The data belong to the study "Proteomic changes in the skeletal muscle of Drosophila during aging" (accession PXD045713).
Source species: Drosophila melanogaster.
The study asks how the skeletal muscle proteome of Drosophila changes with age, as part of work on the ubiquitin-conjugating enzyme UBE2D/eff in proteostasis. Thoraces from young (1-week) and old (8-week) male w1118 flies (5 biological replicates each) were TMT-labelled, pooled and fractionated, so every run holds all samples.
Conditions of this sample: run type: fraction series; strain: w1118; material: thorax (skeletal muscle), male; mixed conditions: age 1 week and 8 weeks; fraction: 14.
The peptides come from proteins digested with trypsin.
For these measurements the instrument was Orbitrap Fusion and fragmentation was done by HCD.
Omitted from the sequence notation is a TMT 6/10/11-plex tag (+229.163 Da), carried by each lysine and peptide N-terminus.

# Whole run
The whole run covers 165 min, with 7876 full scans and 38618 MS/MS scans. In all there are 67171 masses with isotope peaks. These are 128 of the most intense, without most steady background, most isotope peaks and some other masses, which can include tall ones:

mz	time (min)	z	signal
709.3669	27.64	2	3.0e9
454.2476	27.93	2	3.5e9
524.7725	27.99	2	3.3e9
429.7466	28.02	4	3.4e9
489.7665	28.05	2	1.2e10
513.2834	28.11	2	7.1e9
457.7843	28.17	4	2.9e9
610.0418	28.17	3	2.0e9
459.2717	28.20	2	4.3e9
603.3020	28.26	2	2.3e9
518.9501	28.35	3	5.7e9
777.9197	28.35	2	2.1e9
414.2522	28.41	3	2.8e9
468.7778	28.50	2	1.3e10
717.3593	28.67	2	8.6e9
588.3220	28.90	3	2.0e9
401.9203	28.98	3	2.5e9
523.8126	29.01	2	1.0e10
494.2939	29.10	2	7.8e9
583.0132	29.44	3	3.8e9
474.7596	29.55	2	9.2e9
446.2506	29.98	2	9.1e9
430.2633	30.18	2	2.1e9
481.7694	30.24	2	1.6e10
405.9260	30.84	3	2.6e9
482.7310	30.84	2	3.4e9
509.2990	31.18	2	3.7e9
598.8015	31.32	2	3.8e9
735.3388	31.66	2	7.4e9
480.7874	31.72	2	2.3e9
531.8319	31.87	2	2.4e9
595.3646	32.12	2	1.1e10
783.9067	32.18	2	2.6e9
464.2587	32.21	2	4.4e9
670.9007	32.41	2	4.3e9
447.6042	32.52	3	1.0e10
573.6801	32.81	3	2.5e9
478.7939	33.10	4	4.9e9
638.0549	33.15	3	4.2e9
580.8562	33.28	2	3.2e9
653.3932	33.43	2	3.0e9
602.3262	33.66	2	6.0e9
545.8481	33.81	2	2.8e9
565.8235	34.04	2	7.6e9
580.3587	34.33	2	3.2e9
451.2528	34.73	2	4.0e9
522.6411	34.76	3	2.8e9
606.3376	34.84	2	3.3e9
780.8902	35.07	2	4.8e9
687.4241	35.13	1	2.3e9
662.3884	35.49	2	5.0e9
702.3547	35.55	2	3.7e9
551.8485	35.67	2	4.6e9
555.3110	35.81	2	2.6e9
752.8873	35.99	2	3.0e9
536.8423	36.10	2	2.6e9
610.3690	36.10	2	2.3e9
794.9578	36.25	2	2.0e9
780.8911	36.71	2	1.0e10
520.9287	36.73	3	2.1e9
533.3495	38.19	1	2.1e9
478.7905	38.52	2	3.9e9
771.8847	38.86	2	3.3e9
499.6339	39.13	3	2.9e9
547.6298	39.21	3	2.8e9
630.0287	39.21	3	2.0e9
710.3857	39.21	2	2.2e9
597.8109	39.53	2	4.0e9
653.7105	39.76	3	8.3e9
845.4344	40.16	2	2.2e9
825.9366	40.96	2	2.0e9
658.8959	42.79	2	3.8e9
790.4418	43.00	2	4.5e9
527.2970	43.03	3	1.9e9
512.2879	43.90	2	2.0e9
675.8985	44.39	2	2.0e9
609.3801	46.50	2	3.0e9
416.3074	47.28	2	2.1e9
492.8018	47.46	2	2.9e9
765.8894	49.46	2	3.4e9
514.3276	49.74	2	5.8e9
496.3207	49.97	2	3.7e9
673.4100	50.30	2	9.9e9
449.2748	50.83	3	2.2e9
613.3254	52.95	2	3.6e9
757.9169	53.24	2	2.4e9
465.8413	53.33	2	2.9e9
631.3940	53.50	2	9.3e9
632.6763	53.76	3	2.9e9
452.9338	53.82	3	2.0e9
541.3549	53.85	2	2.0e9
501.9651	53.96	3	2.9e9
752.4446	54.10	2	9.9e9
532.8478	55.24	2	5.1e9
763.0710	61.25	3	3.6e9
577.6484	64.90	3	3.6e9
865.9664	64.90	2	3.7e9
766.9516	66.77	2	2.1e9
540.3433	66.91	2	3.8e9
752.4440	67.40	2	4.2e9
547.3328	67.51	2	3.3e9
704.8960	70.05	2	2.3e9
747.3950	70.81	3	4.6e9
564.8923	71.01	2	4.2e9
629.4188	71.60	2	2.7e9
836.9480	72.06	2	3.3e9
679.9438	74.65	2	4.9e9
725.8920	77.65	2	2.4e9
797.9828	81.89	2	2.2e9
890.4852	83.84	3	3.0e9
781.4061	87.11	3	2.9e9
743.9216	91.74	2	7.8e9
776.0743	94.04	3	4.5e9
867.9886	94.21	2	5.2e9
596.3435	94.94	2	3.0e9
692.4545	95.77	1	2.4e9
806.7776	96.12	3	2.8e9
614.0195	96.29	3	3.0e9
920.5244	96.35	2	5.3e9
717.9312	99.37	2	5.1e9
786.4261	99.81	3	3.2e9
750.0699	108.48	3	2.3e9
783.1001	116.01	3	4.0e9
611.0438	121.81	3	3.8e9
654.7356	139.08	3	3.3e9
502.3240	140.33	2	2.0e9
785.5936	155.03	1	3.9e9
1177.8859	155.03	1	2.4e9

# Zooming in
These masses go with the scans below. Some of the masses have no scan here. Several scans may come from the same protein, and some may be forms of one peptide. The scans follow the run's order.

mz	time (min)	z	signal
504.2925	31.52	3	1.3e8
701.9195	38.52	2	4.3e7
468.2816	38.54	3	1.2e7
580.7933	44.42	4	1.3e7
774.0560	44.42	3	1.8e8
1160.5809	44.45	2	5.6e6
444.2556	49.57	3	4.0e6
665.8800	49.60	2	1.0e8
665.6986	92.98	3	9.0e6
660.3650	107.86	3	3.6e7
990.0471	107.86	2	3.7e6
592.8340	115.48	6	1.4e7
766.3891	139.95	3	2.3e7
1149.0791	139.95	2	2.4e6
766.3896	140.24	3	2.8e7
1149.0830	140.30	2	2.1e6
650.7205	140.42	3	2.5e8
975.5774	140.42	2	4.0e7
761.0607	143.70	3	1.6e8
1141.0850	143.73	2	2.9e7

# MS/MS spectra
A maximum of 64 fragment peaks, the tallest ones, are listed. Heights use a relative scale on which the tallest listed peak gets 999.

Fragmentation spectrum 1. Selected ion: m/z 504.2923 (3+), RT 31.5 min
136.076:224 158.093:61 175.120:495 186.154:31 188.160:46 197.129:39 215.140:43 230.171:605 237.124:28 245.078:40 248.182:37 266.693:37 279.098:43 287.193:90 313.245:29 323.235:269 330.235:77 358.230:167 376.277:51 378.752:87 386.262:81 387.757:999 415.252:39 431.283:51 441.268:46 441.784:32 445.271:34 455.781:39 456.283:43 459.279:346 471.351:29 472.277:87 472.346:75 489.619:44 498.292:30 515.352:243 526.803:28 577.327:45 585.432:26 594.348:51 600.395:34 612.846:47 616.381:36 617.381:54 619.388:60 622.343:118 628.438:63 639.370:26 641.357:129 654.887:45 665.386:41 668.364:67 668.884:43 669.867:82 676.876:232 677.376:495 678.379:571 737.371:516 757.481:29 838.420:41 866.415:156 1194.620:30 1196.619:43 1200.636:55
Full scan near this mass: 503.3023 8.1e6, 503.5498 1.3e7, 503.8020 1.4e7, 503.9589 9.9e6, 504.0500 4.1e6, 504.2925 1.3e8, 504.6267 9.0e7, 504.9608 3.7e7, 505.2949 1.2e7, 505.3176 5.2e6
Peak assignments:
m/z 136.076: immonium Y
m/z 158.093: y1-NH3
m/z 175.120: y1
m/z 230.171: cleaved tag
m/z 266.693: y2^2+
m/z 323.235: y3^2+
m/z 378.752: y4-H2O^2+
m/z 387.757: y4^2+
m/z 459.279: a2
m/z 471.351: internal IK
m/z 498.292: precursor-H2O^3+
m/z 515.352: y2-NH3
m/z 600.395: internal EIK
m/z 628.438: y3-NH3
m/z 668.884: b7^2+
m/z 737.371: b4
m/z 757.481: y4-NH3
m/z 838.420: a5
m/z 866.415: b5
Best candidate: EQSYEIKR (unlikely, 25%) / none of these (likely, 75%)
From: DNA repair protein RAD50 (rad50, Q9W252), if the peptide is right

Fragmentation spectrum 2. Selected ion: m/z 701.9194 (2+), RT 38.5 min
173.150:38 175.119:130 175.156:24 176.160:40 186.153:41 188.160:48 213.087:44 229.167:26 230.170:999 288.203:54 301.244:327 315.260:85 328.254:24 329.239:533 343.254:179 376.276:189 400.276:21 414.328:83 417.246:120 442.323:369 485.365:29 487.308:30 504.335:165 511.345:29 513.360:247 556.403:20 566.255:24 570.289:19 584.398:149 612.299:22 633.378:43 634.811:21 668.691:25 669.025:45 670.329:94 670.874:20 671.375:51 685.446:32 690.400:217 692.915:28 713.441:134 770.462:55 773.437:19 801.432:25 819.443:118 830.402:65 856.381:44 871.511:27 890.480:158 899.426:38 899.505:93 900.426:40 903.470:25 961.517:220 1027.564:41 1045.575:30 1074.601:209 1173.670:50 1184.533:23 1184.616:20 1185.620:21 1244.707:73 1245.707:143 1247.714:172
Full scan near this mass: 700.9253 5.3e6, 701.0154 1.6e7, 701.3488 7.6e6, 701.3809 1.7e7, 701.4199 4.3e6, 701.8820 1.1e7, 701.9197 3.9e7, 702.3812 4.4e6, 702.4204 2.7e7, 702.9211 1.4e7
Peak assignments:
m/z 230.170: cleaved tag
m/z 301.244: a1
m/z 329.239: b1
m/z 376.276: y1
m/z 414.328: a2
m/z 442.323: b2
m/z 485.365: a3
m/z 487.308: y2-NH3
m/z 504.335: y2
m/z 513.360: b3
m/z 556.403: a4
m/z 584.398: b4
m/z 633.378: y3
m/z 685.446: a5
m/z 690.400: y4
m/z 692.915: precursor-H2O^2+
m/z 713.441: b5
m/z 770.462: b6
m/z 801.432: y5-H2O
m/z 819.443: y5
m/z 871.511: a7
m/z 890.480: y6
m/z 899.505: b7
m/z 961.517: y7
m/z 1027.564: b8
m/z 1074.601: y8
Best candidate: VIAAEGEQK (confident, 99%)
From: Band 7 protein CG42540 (CG42540, Q9VZA4)

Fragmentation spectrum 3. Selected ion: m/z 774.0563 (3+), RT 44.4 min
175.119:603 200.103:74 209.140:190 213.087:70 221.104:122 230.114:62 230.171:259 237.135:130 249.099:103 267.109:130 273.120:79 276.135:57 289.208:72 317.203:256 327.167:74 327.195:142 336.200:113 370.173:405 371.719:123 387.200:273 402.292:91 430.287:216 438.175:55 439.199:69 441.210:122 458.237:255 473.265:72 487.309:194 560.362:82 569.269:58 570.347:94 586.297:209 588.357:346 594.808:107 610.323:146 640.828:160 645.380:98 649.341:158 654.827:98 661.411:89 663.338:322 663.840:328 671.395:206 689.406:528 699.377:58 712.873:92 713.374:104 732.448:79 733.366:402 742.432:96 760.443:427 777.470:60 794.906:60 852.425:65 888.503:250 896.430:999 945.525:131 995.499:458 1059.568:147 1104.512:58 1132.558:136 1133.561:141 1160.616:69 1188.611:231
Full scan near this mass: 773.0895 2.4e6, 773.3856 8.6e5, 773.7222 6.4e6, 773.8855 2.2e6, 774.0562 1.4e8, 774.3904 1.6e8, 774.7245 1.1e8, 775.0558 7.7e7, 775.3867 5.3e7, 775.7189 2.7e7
Peak assignments:
m/z 175.119: y1
m/z 200.103: internal AQ
m/z 209.140: internal HV-CO
m/z 213.087: internal PD
m/z 230.171: cleaved tag
m/z 237.135: internal HV
m/z 249.099: internal EH-H2O
m/z 267.109: internal EH
m/z 273.120: y2-NH3
m/z 276.135: internal FQ
m/z 289.208: a1
m/z 317.203: b1
m/z 370.173: y3-NH3
m/z 387.200: y3
m/z 402.292: a2
m/z 430.287: b2
m/z 438.175: internal GNEH
m/z 439.199: internal YFQ
m/z 441.210: y4-NH3
m/z 458.237: y4
m/z 487.309: b3
m/z 560.362: a4
m/z 569.269: y5-NH3
m/z 570.347: b4-H2O
m/z 586.297: y5
m/z 588.357: b4
m/z 654.827: b11-NH3^2+
m/z 661.411: a5
m/z 663.338: b11^2+
m/z 663.840: b11^2+ 13C
m/z 671.395: b5-H2O
m/z 689.406: b5
m/z 712.873: b12^2+
m/z 713.374: b12^2+ 13C
m/z 732.448: a6
m/z 733.366: y6
m/z 742.432: b6-H2O
m/z 760.443: b6
m/z 888.503: b7
m/z 896.430: y7
m/z 945.525: b8
m/z 995.499: y8
m/z 1059.568: b9
m/z 1132.558: y9
m/z 1133.561: y9 13C
m/z 1160.616: a10
m/z 1188.611: b10
Best candidate: SIGTTAQGNEHVYFQAPDR (confident, 99%)
From: Laminin subunit gamma-1 (LanB2, P15215)

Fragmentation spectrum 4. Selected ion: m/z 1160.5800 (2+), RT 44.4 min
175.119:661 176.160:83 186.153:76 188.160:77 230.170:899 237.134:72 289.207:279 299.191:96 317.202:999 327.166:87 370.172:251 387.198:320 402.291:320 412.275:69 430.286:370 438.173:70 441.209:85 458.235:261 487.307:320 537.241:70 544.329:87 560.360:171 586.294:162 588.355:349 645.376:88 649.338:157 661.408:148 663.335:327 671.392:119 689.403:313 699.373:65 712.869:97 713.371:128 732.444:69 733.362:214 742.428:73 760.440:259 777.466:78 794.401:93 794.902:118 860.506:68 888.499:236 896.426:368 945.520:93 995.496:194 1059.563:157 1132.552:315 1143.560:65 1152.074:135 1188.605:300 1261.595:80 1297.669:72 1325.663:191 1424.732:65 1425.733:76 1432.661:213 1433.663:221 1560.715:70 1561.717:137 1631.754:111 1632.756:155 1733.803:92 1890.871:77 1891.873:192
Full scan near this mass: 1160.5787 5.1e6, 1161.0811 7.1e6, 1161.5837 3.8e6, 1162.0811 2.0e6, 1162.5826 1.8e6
The same neutral mass as scan 3, at another charge and at about the same time. The peaks in common include that scan's y1, y3, y4, y5, y6, y7, y8 and y9.
Peak assignments:
m/z 175.119: y1
m/z 230.170: cleaved tag
m/z 237.134: internal HV
m/z 289.207: a1
m/z 317.202: b1
m/z 370.172: y3-NH3
m/z 387.198: y3
m/z 402.291: a2
m/z 412.275: b2-H2O
m/z 430.286: b2
m/z 438.173: internal GNEH
m/z 441.209: y4-NH3
m/z 458.235: y4
m/z 487.307: b3
m/z 560.360: a4
m/z 586.294: y5
m/z 588.355: b4
m/z 661.408: a5
m/z 663.335: b11^2+
m/z 671.392: b5-H2O
m/z 689.403: b5
m/z 712.869: b12^2+
m/z 713.371: b12^2+ 13C
m/z 732.444: a6
m/z 733.362: y6
m/z 742.428: b6-H2O
m/z 760.440: b6
m/z 794.401: b13^2+
m/z 794.902: b13^2+ 13C
m/z 860.506: a7
m/z 888.499: b7
m/z 896.426: y7
m/z 945.520: b8
m/z 995.496: y8
m/z 1059.563: b9
m/z 1132.552: y9
m/z 1152.074: precursor-NH3^2+
m/z 1188.605: b10
m/z 1261.595: y10
m/z 1297.669: a11
m/z 1325.663: b11
m/z 1424.732: b12
m/z 1425.733: b12 13C
m/z 1432.661: y12
m/z 1433.663: y12 13C
m/z 1560.715: y13
m/z 1631.754: y14
m/z 1632.756: y14 13C
m/z 1890.871: y17
Best candidate: SIGTTAQGNEHVYFQAPDR (confident, 99%)
From: Laminin subunit gamma-1 (LanB2, P15215)

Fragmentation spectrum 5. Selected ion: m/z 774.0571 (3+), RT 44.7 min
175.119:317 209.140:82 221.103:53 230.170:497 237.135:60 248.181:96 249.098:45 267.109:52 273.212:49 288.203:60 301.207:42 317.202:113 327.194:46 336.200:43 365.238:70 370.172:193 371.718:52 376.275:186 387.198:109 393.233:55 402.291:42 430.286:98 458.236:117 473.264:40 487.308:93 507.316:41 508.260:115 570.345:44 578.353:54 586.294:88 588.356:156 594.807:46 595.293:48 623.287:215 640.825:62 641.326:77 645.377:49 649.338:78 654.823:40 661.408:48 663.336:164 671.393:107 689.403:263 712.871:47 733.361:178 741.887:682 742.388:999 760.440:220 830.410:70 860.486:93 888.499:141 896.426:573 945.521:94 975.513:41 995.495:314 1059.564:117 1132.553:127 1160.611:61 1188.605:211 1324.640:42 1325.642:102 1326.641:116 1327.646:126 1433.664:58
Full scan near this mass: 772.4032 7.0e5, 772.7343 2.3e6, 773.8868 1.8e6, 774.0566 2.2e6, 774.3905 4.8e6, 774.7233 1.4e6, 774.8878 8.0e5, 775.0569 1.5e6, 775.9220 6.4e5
The same precursor as scan 3 and at about the same time. Shared peaks include scan 3's y1, y3, y4, y5, y6, y7, y8 and y9.
Peak assignments:
m/z 175.119: y1
m/z 209.140: internal HV-CO
m/z 230.170: cleaved tag
m/z 237.135: internal HV
m/z 249.098: internal EH-H2O
m/z 267.109: internal EH
m/z 317.202: b1
m/z 370.172: y3-NH3
m/z 387.198: y3
m/z 402.291: a2
m/z 430.286: b2
m/z 458.236: y4
m/z 487.308: b3
m/z 570.345: b4-H2O
m/z 586.294: y5
m/z 588.356: b4
m/z 654.823: b11-NH3^2+
m/z 661.408: a5
m/z 663.336: b11^2+
m/z 671.393: b5-H2O
m/z 689.403: b5
m/z 712.871: b12^2+
m/z 733.361: y6
m/z 760.440: b6
m/z 888.499: b7
m/z 896.426: y7
m/z 945.521: b8
m/z 995.495: y8
m/z 1059.564: b9
m/z 1132.553: y9
m/z 1160.611: a10
m/z 1188.605: b10
Best candidate: SIGTTAQGNEHVYFQAPDR (confident, 99%)
From: Laminin subunit gamma-1 (LanB2, P15215)

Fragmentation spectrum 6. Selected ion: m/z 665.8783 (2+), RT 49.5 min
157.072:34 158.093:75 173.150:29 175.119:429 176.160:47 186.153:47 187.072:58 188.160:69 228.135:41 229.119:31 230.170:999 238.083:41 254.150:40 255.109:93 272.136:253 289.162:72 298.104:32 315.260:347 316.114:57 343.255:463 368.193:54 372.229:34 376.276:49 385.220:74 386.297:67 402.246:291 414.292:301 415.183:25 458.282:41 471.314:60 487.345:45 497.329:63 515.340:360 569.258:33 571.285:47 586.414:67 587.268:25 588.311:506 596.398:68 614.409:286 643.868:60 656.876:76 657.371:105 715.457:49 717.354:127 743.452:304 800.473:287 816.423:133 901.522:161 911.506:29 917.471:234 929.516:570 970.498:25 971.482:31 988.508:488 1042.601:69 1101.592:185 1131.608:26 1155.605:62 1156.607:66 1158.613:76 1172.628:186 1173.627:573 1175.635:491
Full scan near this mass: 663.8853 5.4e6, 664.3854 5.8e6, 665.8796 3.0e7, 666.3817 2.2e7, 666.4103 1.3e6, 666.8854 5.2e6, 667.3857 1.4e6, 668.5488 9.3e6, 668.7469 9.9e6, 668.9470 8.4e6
Peak assignments:
m/z 158.093: y1-NH3
m/z 175.119: y1
m/z 187.072: internal EG
m/z 228.135: internal IN
m/z 229.119: internal VE
m/z 230.170: cleaved tag
m/z 272.136: y2-NH3
m/z 289.162: y2
m/z 298.104: internal EGE-H2O
m/z 315.260: a1
m/z 316.114: internal EGE
m/z 343.255: b1
m/z 385.220: y3-NH3
m/z 386.297: a2
m/z 402.246: y3
m/z 414.292: b2
m/z 415.183: internal VEGE
m/z 487.345: a3
m/z 497.329: b3-H2O
m/z 515.340: b3
m/z 571.285: y5-NH3
m/z 586.414: a4
m/z 588.311: y5
m/z 596.398: b4-H2O
m/z 614.409: b4
m/z 656.876: precursor-H2O^2+
m/z 657.371: precursor-NH3^2+
m/z 715.457: a5
m/z 717.354: y6
m/z 743.452: b5
m/z 800.473: b6
m/z 816.423: y7
m/z 901.522: a7
m/z 911.506: b7-H2O
m/z 917.471: y8
m/z 929.516: b7
m/z 970.498: y9-H2O
m/z 971.482: y9-NH3
m/z 988.508: y9
m/z 1042.601: b8
Best candidate: LATVEGEINR (confident, 99%)
From: Laminin subunit gamma-1 (LanB2, P15215)

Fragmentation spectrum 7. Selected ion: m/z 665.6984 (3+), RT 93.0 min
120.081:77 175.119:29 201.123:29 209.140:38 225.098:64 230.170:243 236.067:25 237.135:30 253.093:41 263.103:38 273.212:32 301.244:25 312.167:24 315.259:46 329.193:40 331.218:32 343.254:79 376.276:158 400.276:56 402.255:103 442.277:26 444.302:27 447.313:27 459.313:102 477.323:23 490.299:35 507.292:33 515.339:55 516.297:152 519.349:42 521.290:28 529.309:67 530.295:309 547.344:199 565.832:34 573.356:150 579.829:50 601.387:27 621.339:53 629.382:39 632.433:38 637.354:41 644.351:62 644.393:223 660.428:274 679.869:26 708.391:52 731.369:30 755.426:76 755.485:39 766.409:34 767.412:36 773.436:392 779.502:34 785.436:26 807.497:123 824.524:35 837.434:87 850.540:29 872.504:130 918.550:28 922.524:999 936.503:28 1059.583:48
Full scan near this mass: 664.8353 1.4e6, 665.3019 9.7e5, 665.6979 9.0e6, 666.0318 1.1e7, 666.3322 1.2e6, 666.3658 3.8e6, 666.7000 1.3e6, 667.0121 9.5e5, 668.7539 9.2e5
Peak assignments:
m/z 120.081: immonium F
m/z 209.140: internal HV-CO
m/z 225.098: internal DH-CO
m/z 230.170: cleaved tag
m/z 237.135: internal HV
m/z 253.093: internal DH
m/z 263.103: internal FD
m/z 315.259: a1
m/z 343.254: b1
m/z 376.276: y1
m/z 400.276: b2
m/z 459.313: y2-CH4SO
m/z 519.349: a3
m/z 521.290: b7-H2O^2+
m/z 530.295: b7^2+
m/z 547.344: b3
m/z 573.356: y3-CH4SO
m/z 579.829: b8^2+
m/z 632.433: a4
m/z 637.354: y3
m/z 644.351: b9^2+
m/z 644.393: y4-CH4SO
m/z 660.428: b4
m/z 679.869: b10^2+
m/z 708.391: y4
m/z 773.436: y5-CH4SO
m/z 779.502: a5
m/z 807.497: b5
m/z 837.434: y5
m/z 872.504: y6-CH4SO
m/z 922.524: b6
m/z 936.503: y6
m/z 1059.583: b7
Best candidate: IGFLFDHVEANM[Oxidation]K (confident, 99%)
From: 7-methylguanosine phosphate-specific 5'-nucleotidase (cN-IIIB, Q9W197)

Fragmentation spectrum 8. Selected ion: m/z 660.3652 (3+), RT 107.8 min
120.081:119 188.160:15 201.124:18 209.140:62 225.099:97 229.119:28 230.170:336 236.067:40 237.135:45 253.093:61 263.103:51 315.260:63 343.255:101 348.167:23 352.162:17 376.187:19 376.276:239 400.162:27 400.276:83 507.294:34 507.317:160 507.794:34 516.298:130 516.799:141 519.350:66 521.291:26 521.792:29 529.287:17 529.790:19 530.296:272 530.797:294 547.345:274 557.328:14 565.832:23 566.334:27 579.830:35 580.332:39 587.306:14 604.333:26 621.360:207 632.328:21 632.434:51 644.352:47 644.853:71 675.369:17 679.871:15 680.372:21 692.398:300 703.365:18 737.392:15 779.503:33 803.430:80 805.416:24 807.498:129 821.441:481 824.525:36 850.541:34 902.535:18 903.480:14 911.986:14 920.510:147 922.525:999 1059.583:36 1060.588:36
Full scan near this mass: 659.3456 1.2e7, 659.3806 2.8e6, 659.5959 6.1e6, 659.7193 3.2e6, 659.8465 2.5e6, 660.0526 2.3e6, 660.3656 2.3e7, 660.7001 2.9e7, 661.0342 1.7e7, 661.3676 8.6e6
Relative to scan 7, the neutral mass is about 16.00 Da lighter. Shared peaks include scan 7's b5, b6, b7, b7^2+, b8^2+, b9^2+, b10^2+ and y1. Shifted by that mass: scan 7's y3 to 621.360, y4 to 692.398, y5 to 821.441, y6 to 920.510.
Peak assignments:
m/z 120.081: immonium F
m/z 201.124: internal VE-CO
m/z 209.140: internal HV-CO
m/z 225.099: internal DH-CO
m/z 229.119: internal VE
m/z 230.170: cleaved tag
m/z 237.135: internal HV
m/z 253.093: internal DH
m/z 263.103: internal FD
m/z 315.260: a1
m/z 343.255: b1
m/z 352.162: internal DHV
m/z 376.187: internal LFD
m/z 376.276: y1
m/z 400.162: internal FDH
m/z 400.276: b2
m/z 507.317: y2
m/z 519.350: a3
m/z 521.291: b7-H2O^2+
m/z 521.792: b7-H2O^2+ 13C
m/z 529.287: y7^2+
m/z 529.790: y7^2+ 13C
m/z 530.296: b7^2+
m/z 530.797: b7^2+ 13C
m/z 547.345: b3
m/z 579.830: b8^2+
m/z 580.332: b8^2+ 13C
m/z 604.333: y3-NH3
m/z 621.360: y3
m/z 644.352: b9^2+
m/z 644.853: b9^2+ 13C
m/z 675.369: y4-NH3
m/z 679.871: b10^2+
m/z 680.372: b10^2+ 13C
m/z 692.398: y4
m/z 779.503: a5
m/z 803.430: y5-H2O
m/z 807.498: b5
m/z 821.441: y5
m/z 903.480: y6-NH3
m/z 920.510: y6
m/z 922.525: b6
m/z 1059.583: b7
m/z 1060.588: b7 13C
Best candidate: IGFLFDHVEANMK (confident, 99%)
From: 7-methylguanosine phosphate-specific 5'-nucleotidase (cN-IIIB, Q9W197)

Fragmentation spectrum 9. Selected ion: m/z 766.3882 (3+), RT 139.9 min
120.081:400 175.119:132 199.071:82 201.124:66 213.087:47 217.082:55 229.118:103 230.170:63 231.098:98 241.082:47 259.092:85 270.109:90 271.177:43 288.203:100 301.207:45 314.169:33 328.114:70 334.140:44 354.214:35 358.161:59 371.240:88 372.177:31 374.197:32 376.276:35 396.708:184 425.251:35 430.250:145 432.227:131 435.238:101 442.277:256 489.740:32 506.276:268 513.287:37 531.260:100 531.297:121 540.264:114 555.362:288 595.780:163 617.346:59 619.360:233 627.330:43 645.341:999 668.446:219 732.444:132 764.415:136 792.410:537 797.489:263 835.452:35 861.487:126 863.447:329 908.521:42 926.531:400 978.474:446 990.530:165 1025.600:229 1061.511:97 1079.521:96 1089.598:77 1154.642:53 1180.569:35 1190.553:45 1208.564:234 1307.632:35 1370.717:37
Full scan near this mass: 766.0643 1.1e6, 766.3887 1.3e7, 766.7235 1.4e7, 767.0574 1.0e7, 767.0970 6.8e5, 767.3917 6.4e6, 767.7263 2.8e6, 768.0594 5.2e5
Peak assignments:
m/z 120.081: immonium F
m/z 175.119: y1
m/z 199.071: internal DT-H2O
m/z 201.124: internal EV-CO
m/z 213.087: internal ET-H2O
m/z 217.082: internal DT
m/z 229.118: internal EV
m/z 230.170: cleaved tag
m/z 231.098: internal ET
m/z 241.082: internal EE-H2O
m/z 259.092: internal EE
m/z 271.177: y2-NH3
m/z 288.203: y2
m/z 301.207: b1
m/z 334.140: internal FAD
m/z 358.161: internal EVE
m/z 371.240: y3-CH4SO
m/z 372.177: internal EEL
m/z 430.250: b2
m/z 435.238: y3
m/z 442.277: y4-CH4SO
m/z 506.276: y4
m/z 513.287: b3-H2O
m/z 531.297: b3
m/z 555.362: y5-CH4SO
m/z 617.346: a4
m/z 619.360: y5
m/z 627.330: b4-H2O
m/z 645.341: b4
m/z 668.446: y6-CH4SO
m/z 732.444: y6
m/z 764.415: a5
m/z 792.410: b5
m/z 797.489: y7-CH4SO
m/z 835.452: a6
m/z 861.487: y7
m/z 863.447: b6
m/z 926.531: y8-CH4SO
m/z 978.474: b7
m/z 990.530: y8
m/z 1025.600: y9-CH4SO
m/z 1061.511: b8-H2O
m/z 1079.521: b8
m/z 1089.598: y9
m/z 1154.642: y10-CH4SO
m/z 1180.569: a9
m/z 1190.553: b9-H2O
m/z 1208.564: b9
m/z 1307.632: b10
m/z 1370.717: y12-CH4SO
Best candidate: AETNFADTEVEELIAM[Oxidation]LR (confident, 99%)
From: Probable phosphorylase b kinase regulatory subunit alpha (CG7766, Q9W391)

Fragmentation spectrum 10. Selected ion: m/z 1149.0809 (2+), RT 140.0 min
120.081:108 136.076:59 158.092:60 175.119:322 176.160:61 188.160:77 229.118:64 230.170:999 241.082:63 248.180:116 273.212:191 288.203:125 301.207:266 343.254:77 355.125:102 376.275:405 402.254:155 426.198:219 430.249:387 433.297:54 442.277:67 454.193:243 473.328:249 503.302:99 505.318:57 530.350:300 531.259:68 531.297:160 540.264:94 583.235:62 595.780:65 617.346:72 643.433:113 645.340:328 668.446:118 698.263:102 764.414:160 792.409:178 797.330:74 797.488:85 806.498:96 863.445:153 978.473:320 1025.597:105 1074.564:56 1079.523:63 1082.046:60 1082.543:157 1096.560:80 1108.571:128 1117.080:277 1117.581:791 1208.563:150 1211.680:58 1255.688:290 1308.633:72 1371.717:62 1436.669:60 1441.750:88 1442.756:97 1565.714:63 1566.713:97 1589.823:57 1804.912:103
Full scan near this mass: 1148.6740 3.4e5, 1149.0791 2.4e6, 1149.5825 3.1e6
The same neutral mass as scan 9, at another charge and at about the same time. The peaks in common include that scan's b4, b5, b6, b7, b8, b9, y1 and y2.
Peak assignments:
m/z 120.081: immonium F
m/z 158.092: y1-NH3
m/z 175.119: y1
m/z 230.170: cleaved tag
m/z 273.212: a1
m/z 288.203: y2
m/z 301.207: b1
m/z 402.254: a2
m/z 430.249: b2
m/z 442.277: y4-CH4SO
m/z 503.302: a3
m/z 531.297: b3
m/z 617.346: a4
m/z 645.340: b4
m/z 668.446: y6-CH4SO
m/z 764.414: a5
m/z 792.409: b5
m/z 797.488: y7-CH4SO
m/z 863.445: b6
m/z 978.473: b7
m/z 1025.597: y9-CH4SO
m/z 1079.523: b8
m/z 1117.080: precursor-CH4SO^2+
m/z 1208.563: b9
m/z 1255.688: y11-CH4SO
m/z 1436.669: b11
m/z 1441.750: y13-CH4SO
m/z 1442.756: y13-CH4SO 13C
m/z 1565.714: b12
m/z 1566.713: b12 13C
Best candidate: AETNFADTEVEELIAM[Oxidation]LR (confident, 99%)
From: Probable phosphorylase b kinase regulatory subunit alpha (CG7766, Q9W391)

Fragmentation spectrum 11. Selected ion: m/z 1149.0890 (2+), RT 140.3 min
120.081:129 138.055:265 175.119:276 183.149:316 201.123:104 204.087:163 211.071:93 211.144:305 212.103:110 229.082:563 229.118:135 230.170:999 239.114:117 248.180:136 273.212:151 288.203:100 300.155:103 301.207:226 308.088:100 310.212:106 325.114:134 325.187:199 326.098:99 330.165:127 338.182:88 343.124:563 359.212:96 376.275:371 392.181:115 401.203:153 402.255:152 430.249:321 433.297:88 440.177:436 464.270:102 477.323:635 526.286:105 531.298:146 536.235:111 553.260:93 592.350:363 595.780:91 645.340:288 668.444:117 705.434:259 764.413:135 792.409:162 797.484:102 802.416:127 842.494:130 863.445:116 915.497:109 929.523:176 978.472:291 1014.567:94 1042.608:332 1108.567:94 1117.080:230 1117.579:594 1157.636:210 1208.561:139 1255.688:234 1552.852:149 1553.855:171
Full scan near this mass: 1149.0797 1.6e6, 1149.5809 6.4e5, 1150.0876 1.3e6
The same precursor as scan 10 and at about the same time. The peaks in common include that scan's b3, b4, b5, b6, b7, b9, y1 and y2.
Peak assignments:
m/z 120.081: immonium F
m/z 175.119: y1
m/z 230.170: cleaved tag
m/z 273.212: a1
m/z 288.203: y2
m/z 301.207: b1
m/z 402.255: a2
m/z 430.249: b2
m/z 531.298: b3
m/z 645.340: b4
m/z 668.444: y6-CH4SO
m/z 764.413: a5
m/z 792.409: b5
m/z 797.484: y7-CH4SO
m/z 863.445: b6
m/z 978.472: b7
m/z 1117.080: precursor-CH4SO^2+
m/z 1117.579: precursor-CH4SO^2+ 13C
m/z 1208.561: b9
m/z 1255.688: y11-CH4SO
Best candidate: AETNFADTEVEELIAM[Oxidation]LR (probable, 90%)
From: Probable phosphorylase b kinase regulatory subunit alpha (CG7766, Q9W391)

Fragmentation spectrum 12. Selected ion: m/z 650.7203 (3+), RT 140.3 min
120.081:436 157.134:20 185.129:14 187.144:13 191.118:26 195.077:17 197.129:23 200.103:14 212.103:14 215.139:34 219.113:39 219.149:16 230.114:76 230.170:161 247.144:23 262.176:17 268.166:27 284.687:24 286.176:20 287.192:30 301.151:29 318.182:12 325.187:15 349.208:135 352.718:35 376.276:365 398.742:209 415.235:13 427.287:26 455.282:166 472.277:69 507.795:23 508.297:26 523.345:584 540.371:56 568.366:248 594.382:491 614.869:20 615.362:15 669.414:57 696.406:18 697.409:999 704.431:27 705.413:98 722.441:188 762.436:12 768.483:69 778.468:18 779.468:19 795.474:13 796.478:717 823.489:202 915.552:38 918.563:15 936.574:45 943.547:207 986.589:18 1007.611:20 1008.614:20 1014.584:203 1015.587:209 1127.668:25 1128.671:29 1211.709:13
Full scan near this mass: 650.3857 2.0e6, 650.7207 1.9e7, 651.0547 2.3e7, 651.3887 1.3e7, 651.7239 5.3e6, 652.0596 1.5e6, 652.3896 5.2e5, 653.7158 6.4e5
Peak assignments:
m/z 120.081: immonium F
m/z 157.134: internal AI-CO
m/z 185.129: internal AI
m/z 187.144: internal LT-CO
m/z 191.118: internal FA-CO
m/z 197.129: internal LT-H2O
m/z 200.103: internal QA
m/z 212.103: internal TQ-H2O
m/z 215.139: internal LT
m/z 219.113: internal FA
m/z 219.149: internal VF-CO
m/z 230.114: internal TQ
m/z 230.170: cleaved tag
m/z 247.144: internal VF
m/z 262.176: y2^2+
m/z 268.166: internal ALT-H2O
m/z 286.176: internal ALT
m/z 287.192: b1
m/z 301.151: internal TQA
m/z 318.182: internal VFA
m/z 376.276: y1
m/z 427.287: a3
m/z 455.282: b3
m/z 523.345: y2
m/z 540.371: a4
m/z 568.366: b4
m/z 594.382: y3
m/z 669.414: a5
m/z 697.409: b5
m/z 704.431: y4-H2O
m/z 705.413: y4-NH3
m/z 722.441: y4
m/z 768.483: a6
m/z 778.468: b6-H2O
m/z 796.478: b6
m/z 823.489: y5
m/z 915.552: a7
m/z 918.563: y6-H2O
m/z 936.574: y6
m/z 943.547: b7
m/z 986.589: a8
m/z 1007.611: y7
m/z 1008.614: y7 13C
m/z 1014.584: b8
m/z 1015.587: b8 13C
m/z 1127.668: b9
m/z 1128.671: b9 13C
Best candidate: GPAIEVFALTQAFK (confident, 99%)
From: Aspartate aminotransferase, cytoplasmic (Got1, Q8IHB4)

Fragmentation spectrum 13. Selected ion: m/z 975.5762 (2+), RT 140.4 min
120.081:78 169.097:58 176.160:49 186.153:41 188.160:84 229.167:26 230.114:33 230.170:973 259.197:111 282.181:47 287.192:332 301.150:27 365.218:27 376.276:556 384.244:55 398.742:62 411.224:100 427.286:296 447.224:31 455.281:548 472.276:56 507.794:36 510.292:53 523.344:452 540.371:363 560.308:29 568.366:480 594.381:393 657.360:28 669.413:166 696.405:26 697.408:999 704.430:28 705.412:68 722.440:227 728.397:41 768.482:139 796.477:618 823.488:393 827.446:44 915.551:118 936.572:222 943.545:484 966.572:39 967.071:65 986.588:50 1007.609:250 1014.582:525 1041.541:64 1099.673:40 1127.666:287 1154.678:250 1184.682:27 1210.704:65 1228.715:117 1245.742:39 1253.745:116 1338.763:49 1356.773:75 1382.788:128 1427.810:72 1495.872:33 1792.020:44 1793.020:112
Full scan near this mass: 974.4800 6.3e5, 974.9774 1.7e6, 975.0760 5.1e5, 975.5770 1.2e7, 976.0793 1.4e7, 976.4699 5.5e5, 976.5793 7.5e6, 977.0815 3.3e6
The same neutral mass as scan 12, at another charge and at about the same time. The peaks in common include that scan's b9, y1, y2, y3, y4, y5, y6 and y7.
Peak assignments:
m/z 120.081: immonium F
m/z 169.097: internal PA
m/z 230.114: internal TQ
m/z 230.170: cleaved tag
m/z 259.197: a1
m/z 282.181: internal PAI
m/z 287.192: b1
m/z 301.150: internal TQA
m/z 376.276: y1
m/z 384.244: b2
m/z 411.224: internal PAIE
m/z 427.286: a3
m/z 447.224: internal EVFA
m/z 455.281: b3
m/z 510.292: internal PAIEV
m/z 523.344: y2
m/z 540.371: a4
m/z 568.366: b4
m/z 594.381: y3
m/z 657.360: internal PAIEVF
m/z 669.413: a5
m/z 697.408: b5
m/z 704.430: y4-H2O
m/z 705.412: y4-NH3
m/z 722.440: y4
m/z 768.482: a6
m/z 796.477: b6
m/z 823.488: y5
m/z 915.551: a7
m/z 936.572: y6
m/z 943.545: b7
m/z 966.572: precursor-H2O^2+
m/z 967.071: precursor-NH3^2+
m/z 986.588: a8
m/z 1007.609: y7
m/z 1014.582: b8
m/z 1099.673: a9
m/z 1127.666: b9
m/z 1154.678: y8
m/z 1210.704: b10-H2O
m/z 1228.715: b10
m/z 1253.745: y9
m/z 1338.763: b11-H2O
m/z 1356.773: b11
m/z 1382.788: y10
m/z 1427.810: b12
m/z 1495.872: y11
Best candidate: GPAIEVFALTQAFK (confident, 99%)
From: Aspartate aminotransferase, cytoplasmic (Got1, Q8IHB4)

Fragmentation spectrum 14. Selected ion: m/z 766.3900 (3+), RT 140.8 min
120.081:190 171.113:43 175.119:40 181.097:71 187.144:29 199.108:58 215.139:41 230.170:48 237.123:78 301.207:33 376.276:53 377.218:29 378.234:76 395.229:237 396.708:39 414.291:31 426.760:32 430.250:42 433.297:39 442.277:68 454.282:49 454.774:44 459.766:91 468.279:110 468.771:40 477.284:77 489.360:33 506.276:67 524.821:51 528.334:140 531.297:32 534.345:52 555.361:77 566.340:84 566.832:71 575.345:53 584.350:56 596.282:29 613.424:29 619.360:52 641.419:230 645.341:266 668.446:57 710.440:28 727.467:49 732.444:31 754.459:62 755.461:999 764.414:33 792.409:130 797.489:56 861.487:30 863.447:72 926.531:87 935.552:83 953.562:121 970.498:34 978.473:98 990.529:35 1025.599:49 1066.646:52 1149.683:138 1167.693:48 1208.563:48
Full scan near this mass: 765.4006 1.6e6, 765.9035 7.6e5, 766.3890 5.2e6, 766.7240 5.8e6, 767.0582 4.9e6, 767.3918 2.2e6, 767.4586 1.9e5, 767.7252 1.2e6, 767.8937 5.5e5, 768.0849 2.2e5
The same neutral mass as scan 10, in a different charge state. Recurring here: scan 10's b2, b3, b4, b5, b6, b7, b9 and y1.
Peak assignments:
m/z 120.081: immonium F
m/z 175.119: y1
m/z 230.170: cleaved tag
m/z 301.207: b1
m/z 430.250: b2
m/z 442.277: y4-CH4SO
m/z 506.276: y4
m/z 531.297: b3
m/z 555.361: y5-CH4SO
m/z 619.360: y5
m/z 645.341: b4
m/z 668.446: y6-CH4SO
m/z 732.444: y6
m/z 764.414: a5
m/z 792.409: b5
m/z 797.489: y7-CH4SO
m/z 861.487: y7
m/z 863.447: b6
m/z 926.531: y8-CH4SO
m/z 978.473: b7
m/z 990.529: y8
m/z 1025.599: y9-CH4SO
m/z 1208.563: b9
Best candidate: AETNFADTEVEELIAM[Oxidation]LR (confident, 99%)
From: Probable phosphorylase b kinase regulatory subunit alpha (CG7766, Q9W391)

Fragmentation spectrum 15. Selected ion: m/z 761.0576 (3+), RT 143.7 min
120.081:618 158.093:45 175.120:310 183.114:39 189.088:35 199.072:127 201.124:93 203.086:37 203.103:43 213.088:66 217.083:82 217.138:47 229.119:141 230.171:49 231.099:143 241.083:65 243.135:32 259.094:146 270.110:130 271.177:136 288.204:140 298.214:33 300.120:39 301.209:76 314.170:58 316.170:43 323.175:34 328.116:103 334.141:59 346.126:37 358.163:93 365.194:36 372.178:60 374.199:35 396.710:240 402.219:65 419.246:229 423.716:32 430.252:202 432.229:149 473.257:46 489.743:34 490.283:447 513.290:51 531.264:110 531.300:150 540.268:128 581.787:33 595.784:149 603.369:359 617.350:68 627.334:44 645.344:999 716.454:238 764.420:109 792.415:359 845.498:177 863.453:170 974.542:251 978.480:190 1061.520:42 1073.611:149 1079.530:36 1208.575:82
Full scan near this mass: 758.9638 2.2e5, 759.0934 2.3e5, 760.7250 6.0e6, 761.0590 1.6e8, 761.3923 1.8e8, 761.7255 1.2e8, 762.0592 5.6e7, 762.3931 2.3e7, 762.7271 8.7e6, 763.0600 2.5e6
Compared with scan 9, the neutral mass is about 15.99 Da lighter. Recurring here: scan 9's b4, b5, b6, b7, b8, b9, y1 and y2. Shifted by that mass: that scan's y3 to 419.246, y4 to 490.283, y5 to 603.369, y6 to 716.454, y7 to 845.498.
Peak assignments:
m/z 120.081: immonium F
m/z 158.093: y1-NH3
m/z 175.120: y1
m/z 189.088: internal DT-CO
m/z 199.072: internal DT-H2O
m/z 201.124: internal EV-CO
m/z 203.086: internal AM
m/z 203.103: internal ET-CO
m/z 213.088: internal ET-H2O
m/z 217.083: internal DT
m/z 229.119: internal EV
m/z 230.171: cleaved tag
m/z 231.099: internal ET
m/z 241.083: internal EE-H2O
m/z 243.135: internal EL
m/z 259.094: internal EE
m/z 271.177: y2-NH3
m/z 288.204: y2
m/z 298.214: internal LIA
m/z 301.209: b1
m/z 316.170: internal IAM
m/z 328.116: internal DTE-H2O
m/z 334.141: internal FAD
m/z 346.126: internal DTE
m/z 358.163: internal EVE
m/z 372.178: internal EEL
m/z 402.219: y3-NH3
m/z 419.246: y3
m/z 430.252: b2
m/z 473.257: y4-NH3
m/z 490.283: y4
m/z 513.290: b3-H2O
m/z 531.300: b3
m/z 603.369: y5
m/z 617.350: a4
m/z 627.334: b4-H2O
m/z 645.344: b4
m/z 716.454: y6
m/z 764.420: a5
m/z 792.415: b5
m/z 845.498: y7
m/z 863.453: b6
m/z 974.542: y8
m/z 978.480: b7
m/z 1061.520: b8-H2O
m/z 1073.611: y9
m/z 1079.530: b8
m/z 1208.575: b9
Best candidate: AETNFADTEVEELIAMLR (confident, 99%)
From: Probable phosphorylase b kinase regulatory subunit alpha (CG7766, Q9W391)

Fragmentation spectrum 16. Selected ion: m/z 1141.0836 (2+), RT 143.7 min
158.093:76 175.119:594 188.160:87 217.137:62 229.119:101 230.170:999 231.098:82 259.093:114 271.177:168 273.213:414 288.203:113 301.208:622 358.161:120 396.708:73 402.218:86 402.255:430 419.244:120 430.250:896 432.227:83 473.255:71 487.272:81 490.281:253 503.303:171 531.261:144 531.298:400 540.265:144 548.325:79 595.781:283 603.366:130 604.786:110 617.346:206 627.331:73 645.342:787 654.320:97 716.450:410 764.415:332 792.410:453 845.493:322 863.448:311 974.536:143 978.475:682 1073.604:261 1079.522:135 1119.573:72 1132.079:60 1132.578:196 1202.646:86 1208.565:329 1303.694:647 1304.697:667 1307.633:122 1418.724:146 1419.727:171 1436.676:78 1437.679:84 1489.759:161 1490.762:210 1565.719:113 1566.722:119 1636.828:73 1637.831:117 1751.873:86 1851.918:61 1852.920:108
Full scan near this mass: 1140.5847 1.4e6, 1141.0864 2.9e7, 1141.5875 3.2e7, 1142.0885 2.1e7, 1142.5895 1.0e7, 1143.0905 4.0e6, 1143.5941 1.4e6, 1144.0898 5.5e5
Same neutral mass as scan 15, in a different charge state and at about the same time. Shared peaks include scan 15's y2, y3, y4, y5, y6, y7, y8 and y9.
Peak assignments:
m/z 158.093: y1-NH3
m/z 175.119: y1
m/z 229.119: internal EV
m/z 230.170: cleaved tag
m/z 231.098: internal ET
m/z 259.093: internal EE
m/z 271.177: y2-NH3
m/z 273.213: a1
m/z 288.203: y2
m/z 301.208: b1
m/z 358.161: internal EVE
m/z 402.218: y3-NH3
m/z 402.255: a2
m/z 419.244: y3
m/z 430.250: b2
m/z 473.255: y4-NH3
m/z 490.281: y4
m/z 503.303: a3
m/z 531.298: b3
m/z 603.366: y5
m/z 617.346: a4
m/z 627.331: b4-H2O
m/z 645.342: b4
m/z 716.450: y6
m/z 764.415: a5
m/z 792.410: b5
m/z 845.493: y7
m/z 863.448: b6
m/z 974.536: y8
m/z 978.475: b7
m/z 1073.604: y9
m/z 1079.522: b8
m/z 1132.079: precursor-H2O^2+
m/z 1132.578: precursor-NH3^2+
m/z 1202.646: y10
m/z 1208.565: b9
m/z 1303.694: y11
m/z 1304.697: y11 13C
m/z 1307.633: b10
m/z 1418.724: y12
m/z 1419.727: y12 13C
m/z 1436.676: b11
m/z 1437.679: b11 13C
m/z 1489.759: y13
m/z 1490.762: y13 13C
m/z 1565.719: b12
m/z 1566.722: b12 13C
m/z 1636.828: y14
m/z 1637.831: y14 13C
m/z 1851.918: y16
m/z 1852.920: y16 13C
Best candidate: AETNFADTEVEELIAMLR (confident, 99%)
From: Probable phosphorylase b kinase regulatory subunit alpha (CG7766, Q9W391)

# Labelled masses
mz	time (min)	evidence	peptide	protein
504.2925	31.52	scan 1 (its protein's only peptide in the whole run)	EQSYEIKR (only a guess)	rad50, if the peptide is right (rests on one peptide)
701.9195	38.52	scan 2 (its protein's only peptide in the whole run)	VIAAEGEQK	CG42540 (rests on one peptide)
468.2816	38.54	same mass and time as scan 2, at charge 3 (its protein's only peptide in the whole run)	VIAAEGEQK	CG42540 (rests on one peptide)
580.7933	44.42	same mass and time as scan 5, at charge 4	SIGTTAQGNEHVYFQAPDR	LanB2
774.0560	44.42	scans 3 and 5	SIGTTAQGNEHVYFQAPDR	LanB2
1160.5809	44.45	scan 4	SIGTTAQGNEHVYFQAPDR	LanB2
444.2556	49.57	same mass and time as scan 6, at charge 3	LATVEGEINR	LanB2
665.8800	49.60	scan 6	LATVEGEINR	LanB2
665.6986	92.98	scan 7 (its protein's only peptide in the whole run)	IGFLFDHVEANM[Oxidation]K	cN-IIIB (rests on one peptide)
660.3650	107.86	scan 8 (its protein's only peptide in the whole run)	IGFLFDHVEANMK	cN-IIIB (rests on one peptide)
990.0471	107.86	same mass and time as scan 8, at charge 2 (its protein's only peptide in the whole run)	IGFLFDHVEANMK	cN-IIIB (rests on one peptide)
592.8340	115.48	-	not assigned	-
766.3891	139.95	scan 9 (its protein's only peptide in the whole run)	AETNFADTEVEELIAM[Oxidation]LR	CG7766 (rests on one peptide)
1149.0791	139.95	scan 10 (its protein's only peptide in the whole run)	AETNFADTEVEELIAM[Oxidation]LR	CG7766 (rests on one peptide)
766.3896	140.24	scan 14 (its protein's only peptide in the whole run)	AETNFADTEVEELIAM[Oxidation]LR	CG7766 (rests on one peptide)
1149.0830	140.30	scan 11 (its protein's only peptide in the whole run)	AETNFADTEVEELIAM[Oxidation]LR	CG7766 (rests on one peptide)
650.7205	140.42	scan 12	GPAIEVFALTQAFK	Got1
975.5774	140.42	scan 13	GPAIEVFALTQAFK	Got1
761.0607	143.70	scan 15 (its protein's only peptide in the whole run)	AETNFADTEVEELIAMLR	CG7766 (rests on one peptide)
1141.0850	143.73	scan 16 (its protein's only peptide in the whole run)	AETNFADTEVEELIAMLR	CG7766 (rests on one peptide)

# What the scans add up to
- Scans 3, 4, 5 and 6: 2 peptides of Laminin subunit gamma-1 (LanB2, P15215). These scans cover residues 565-583 and 1573-1582 of its 1639 residues.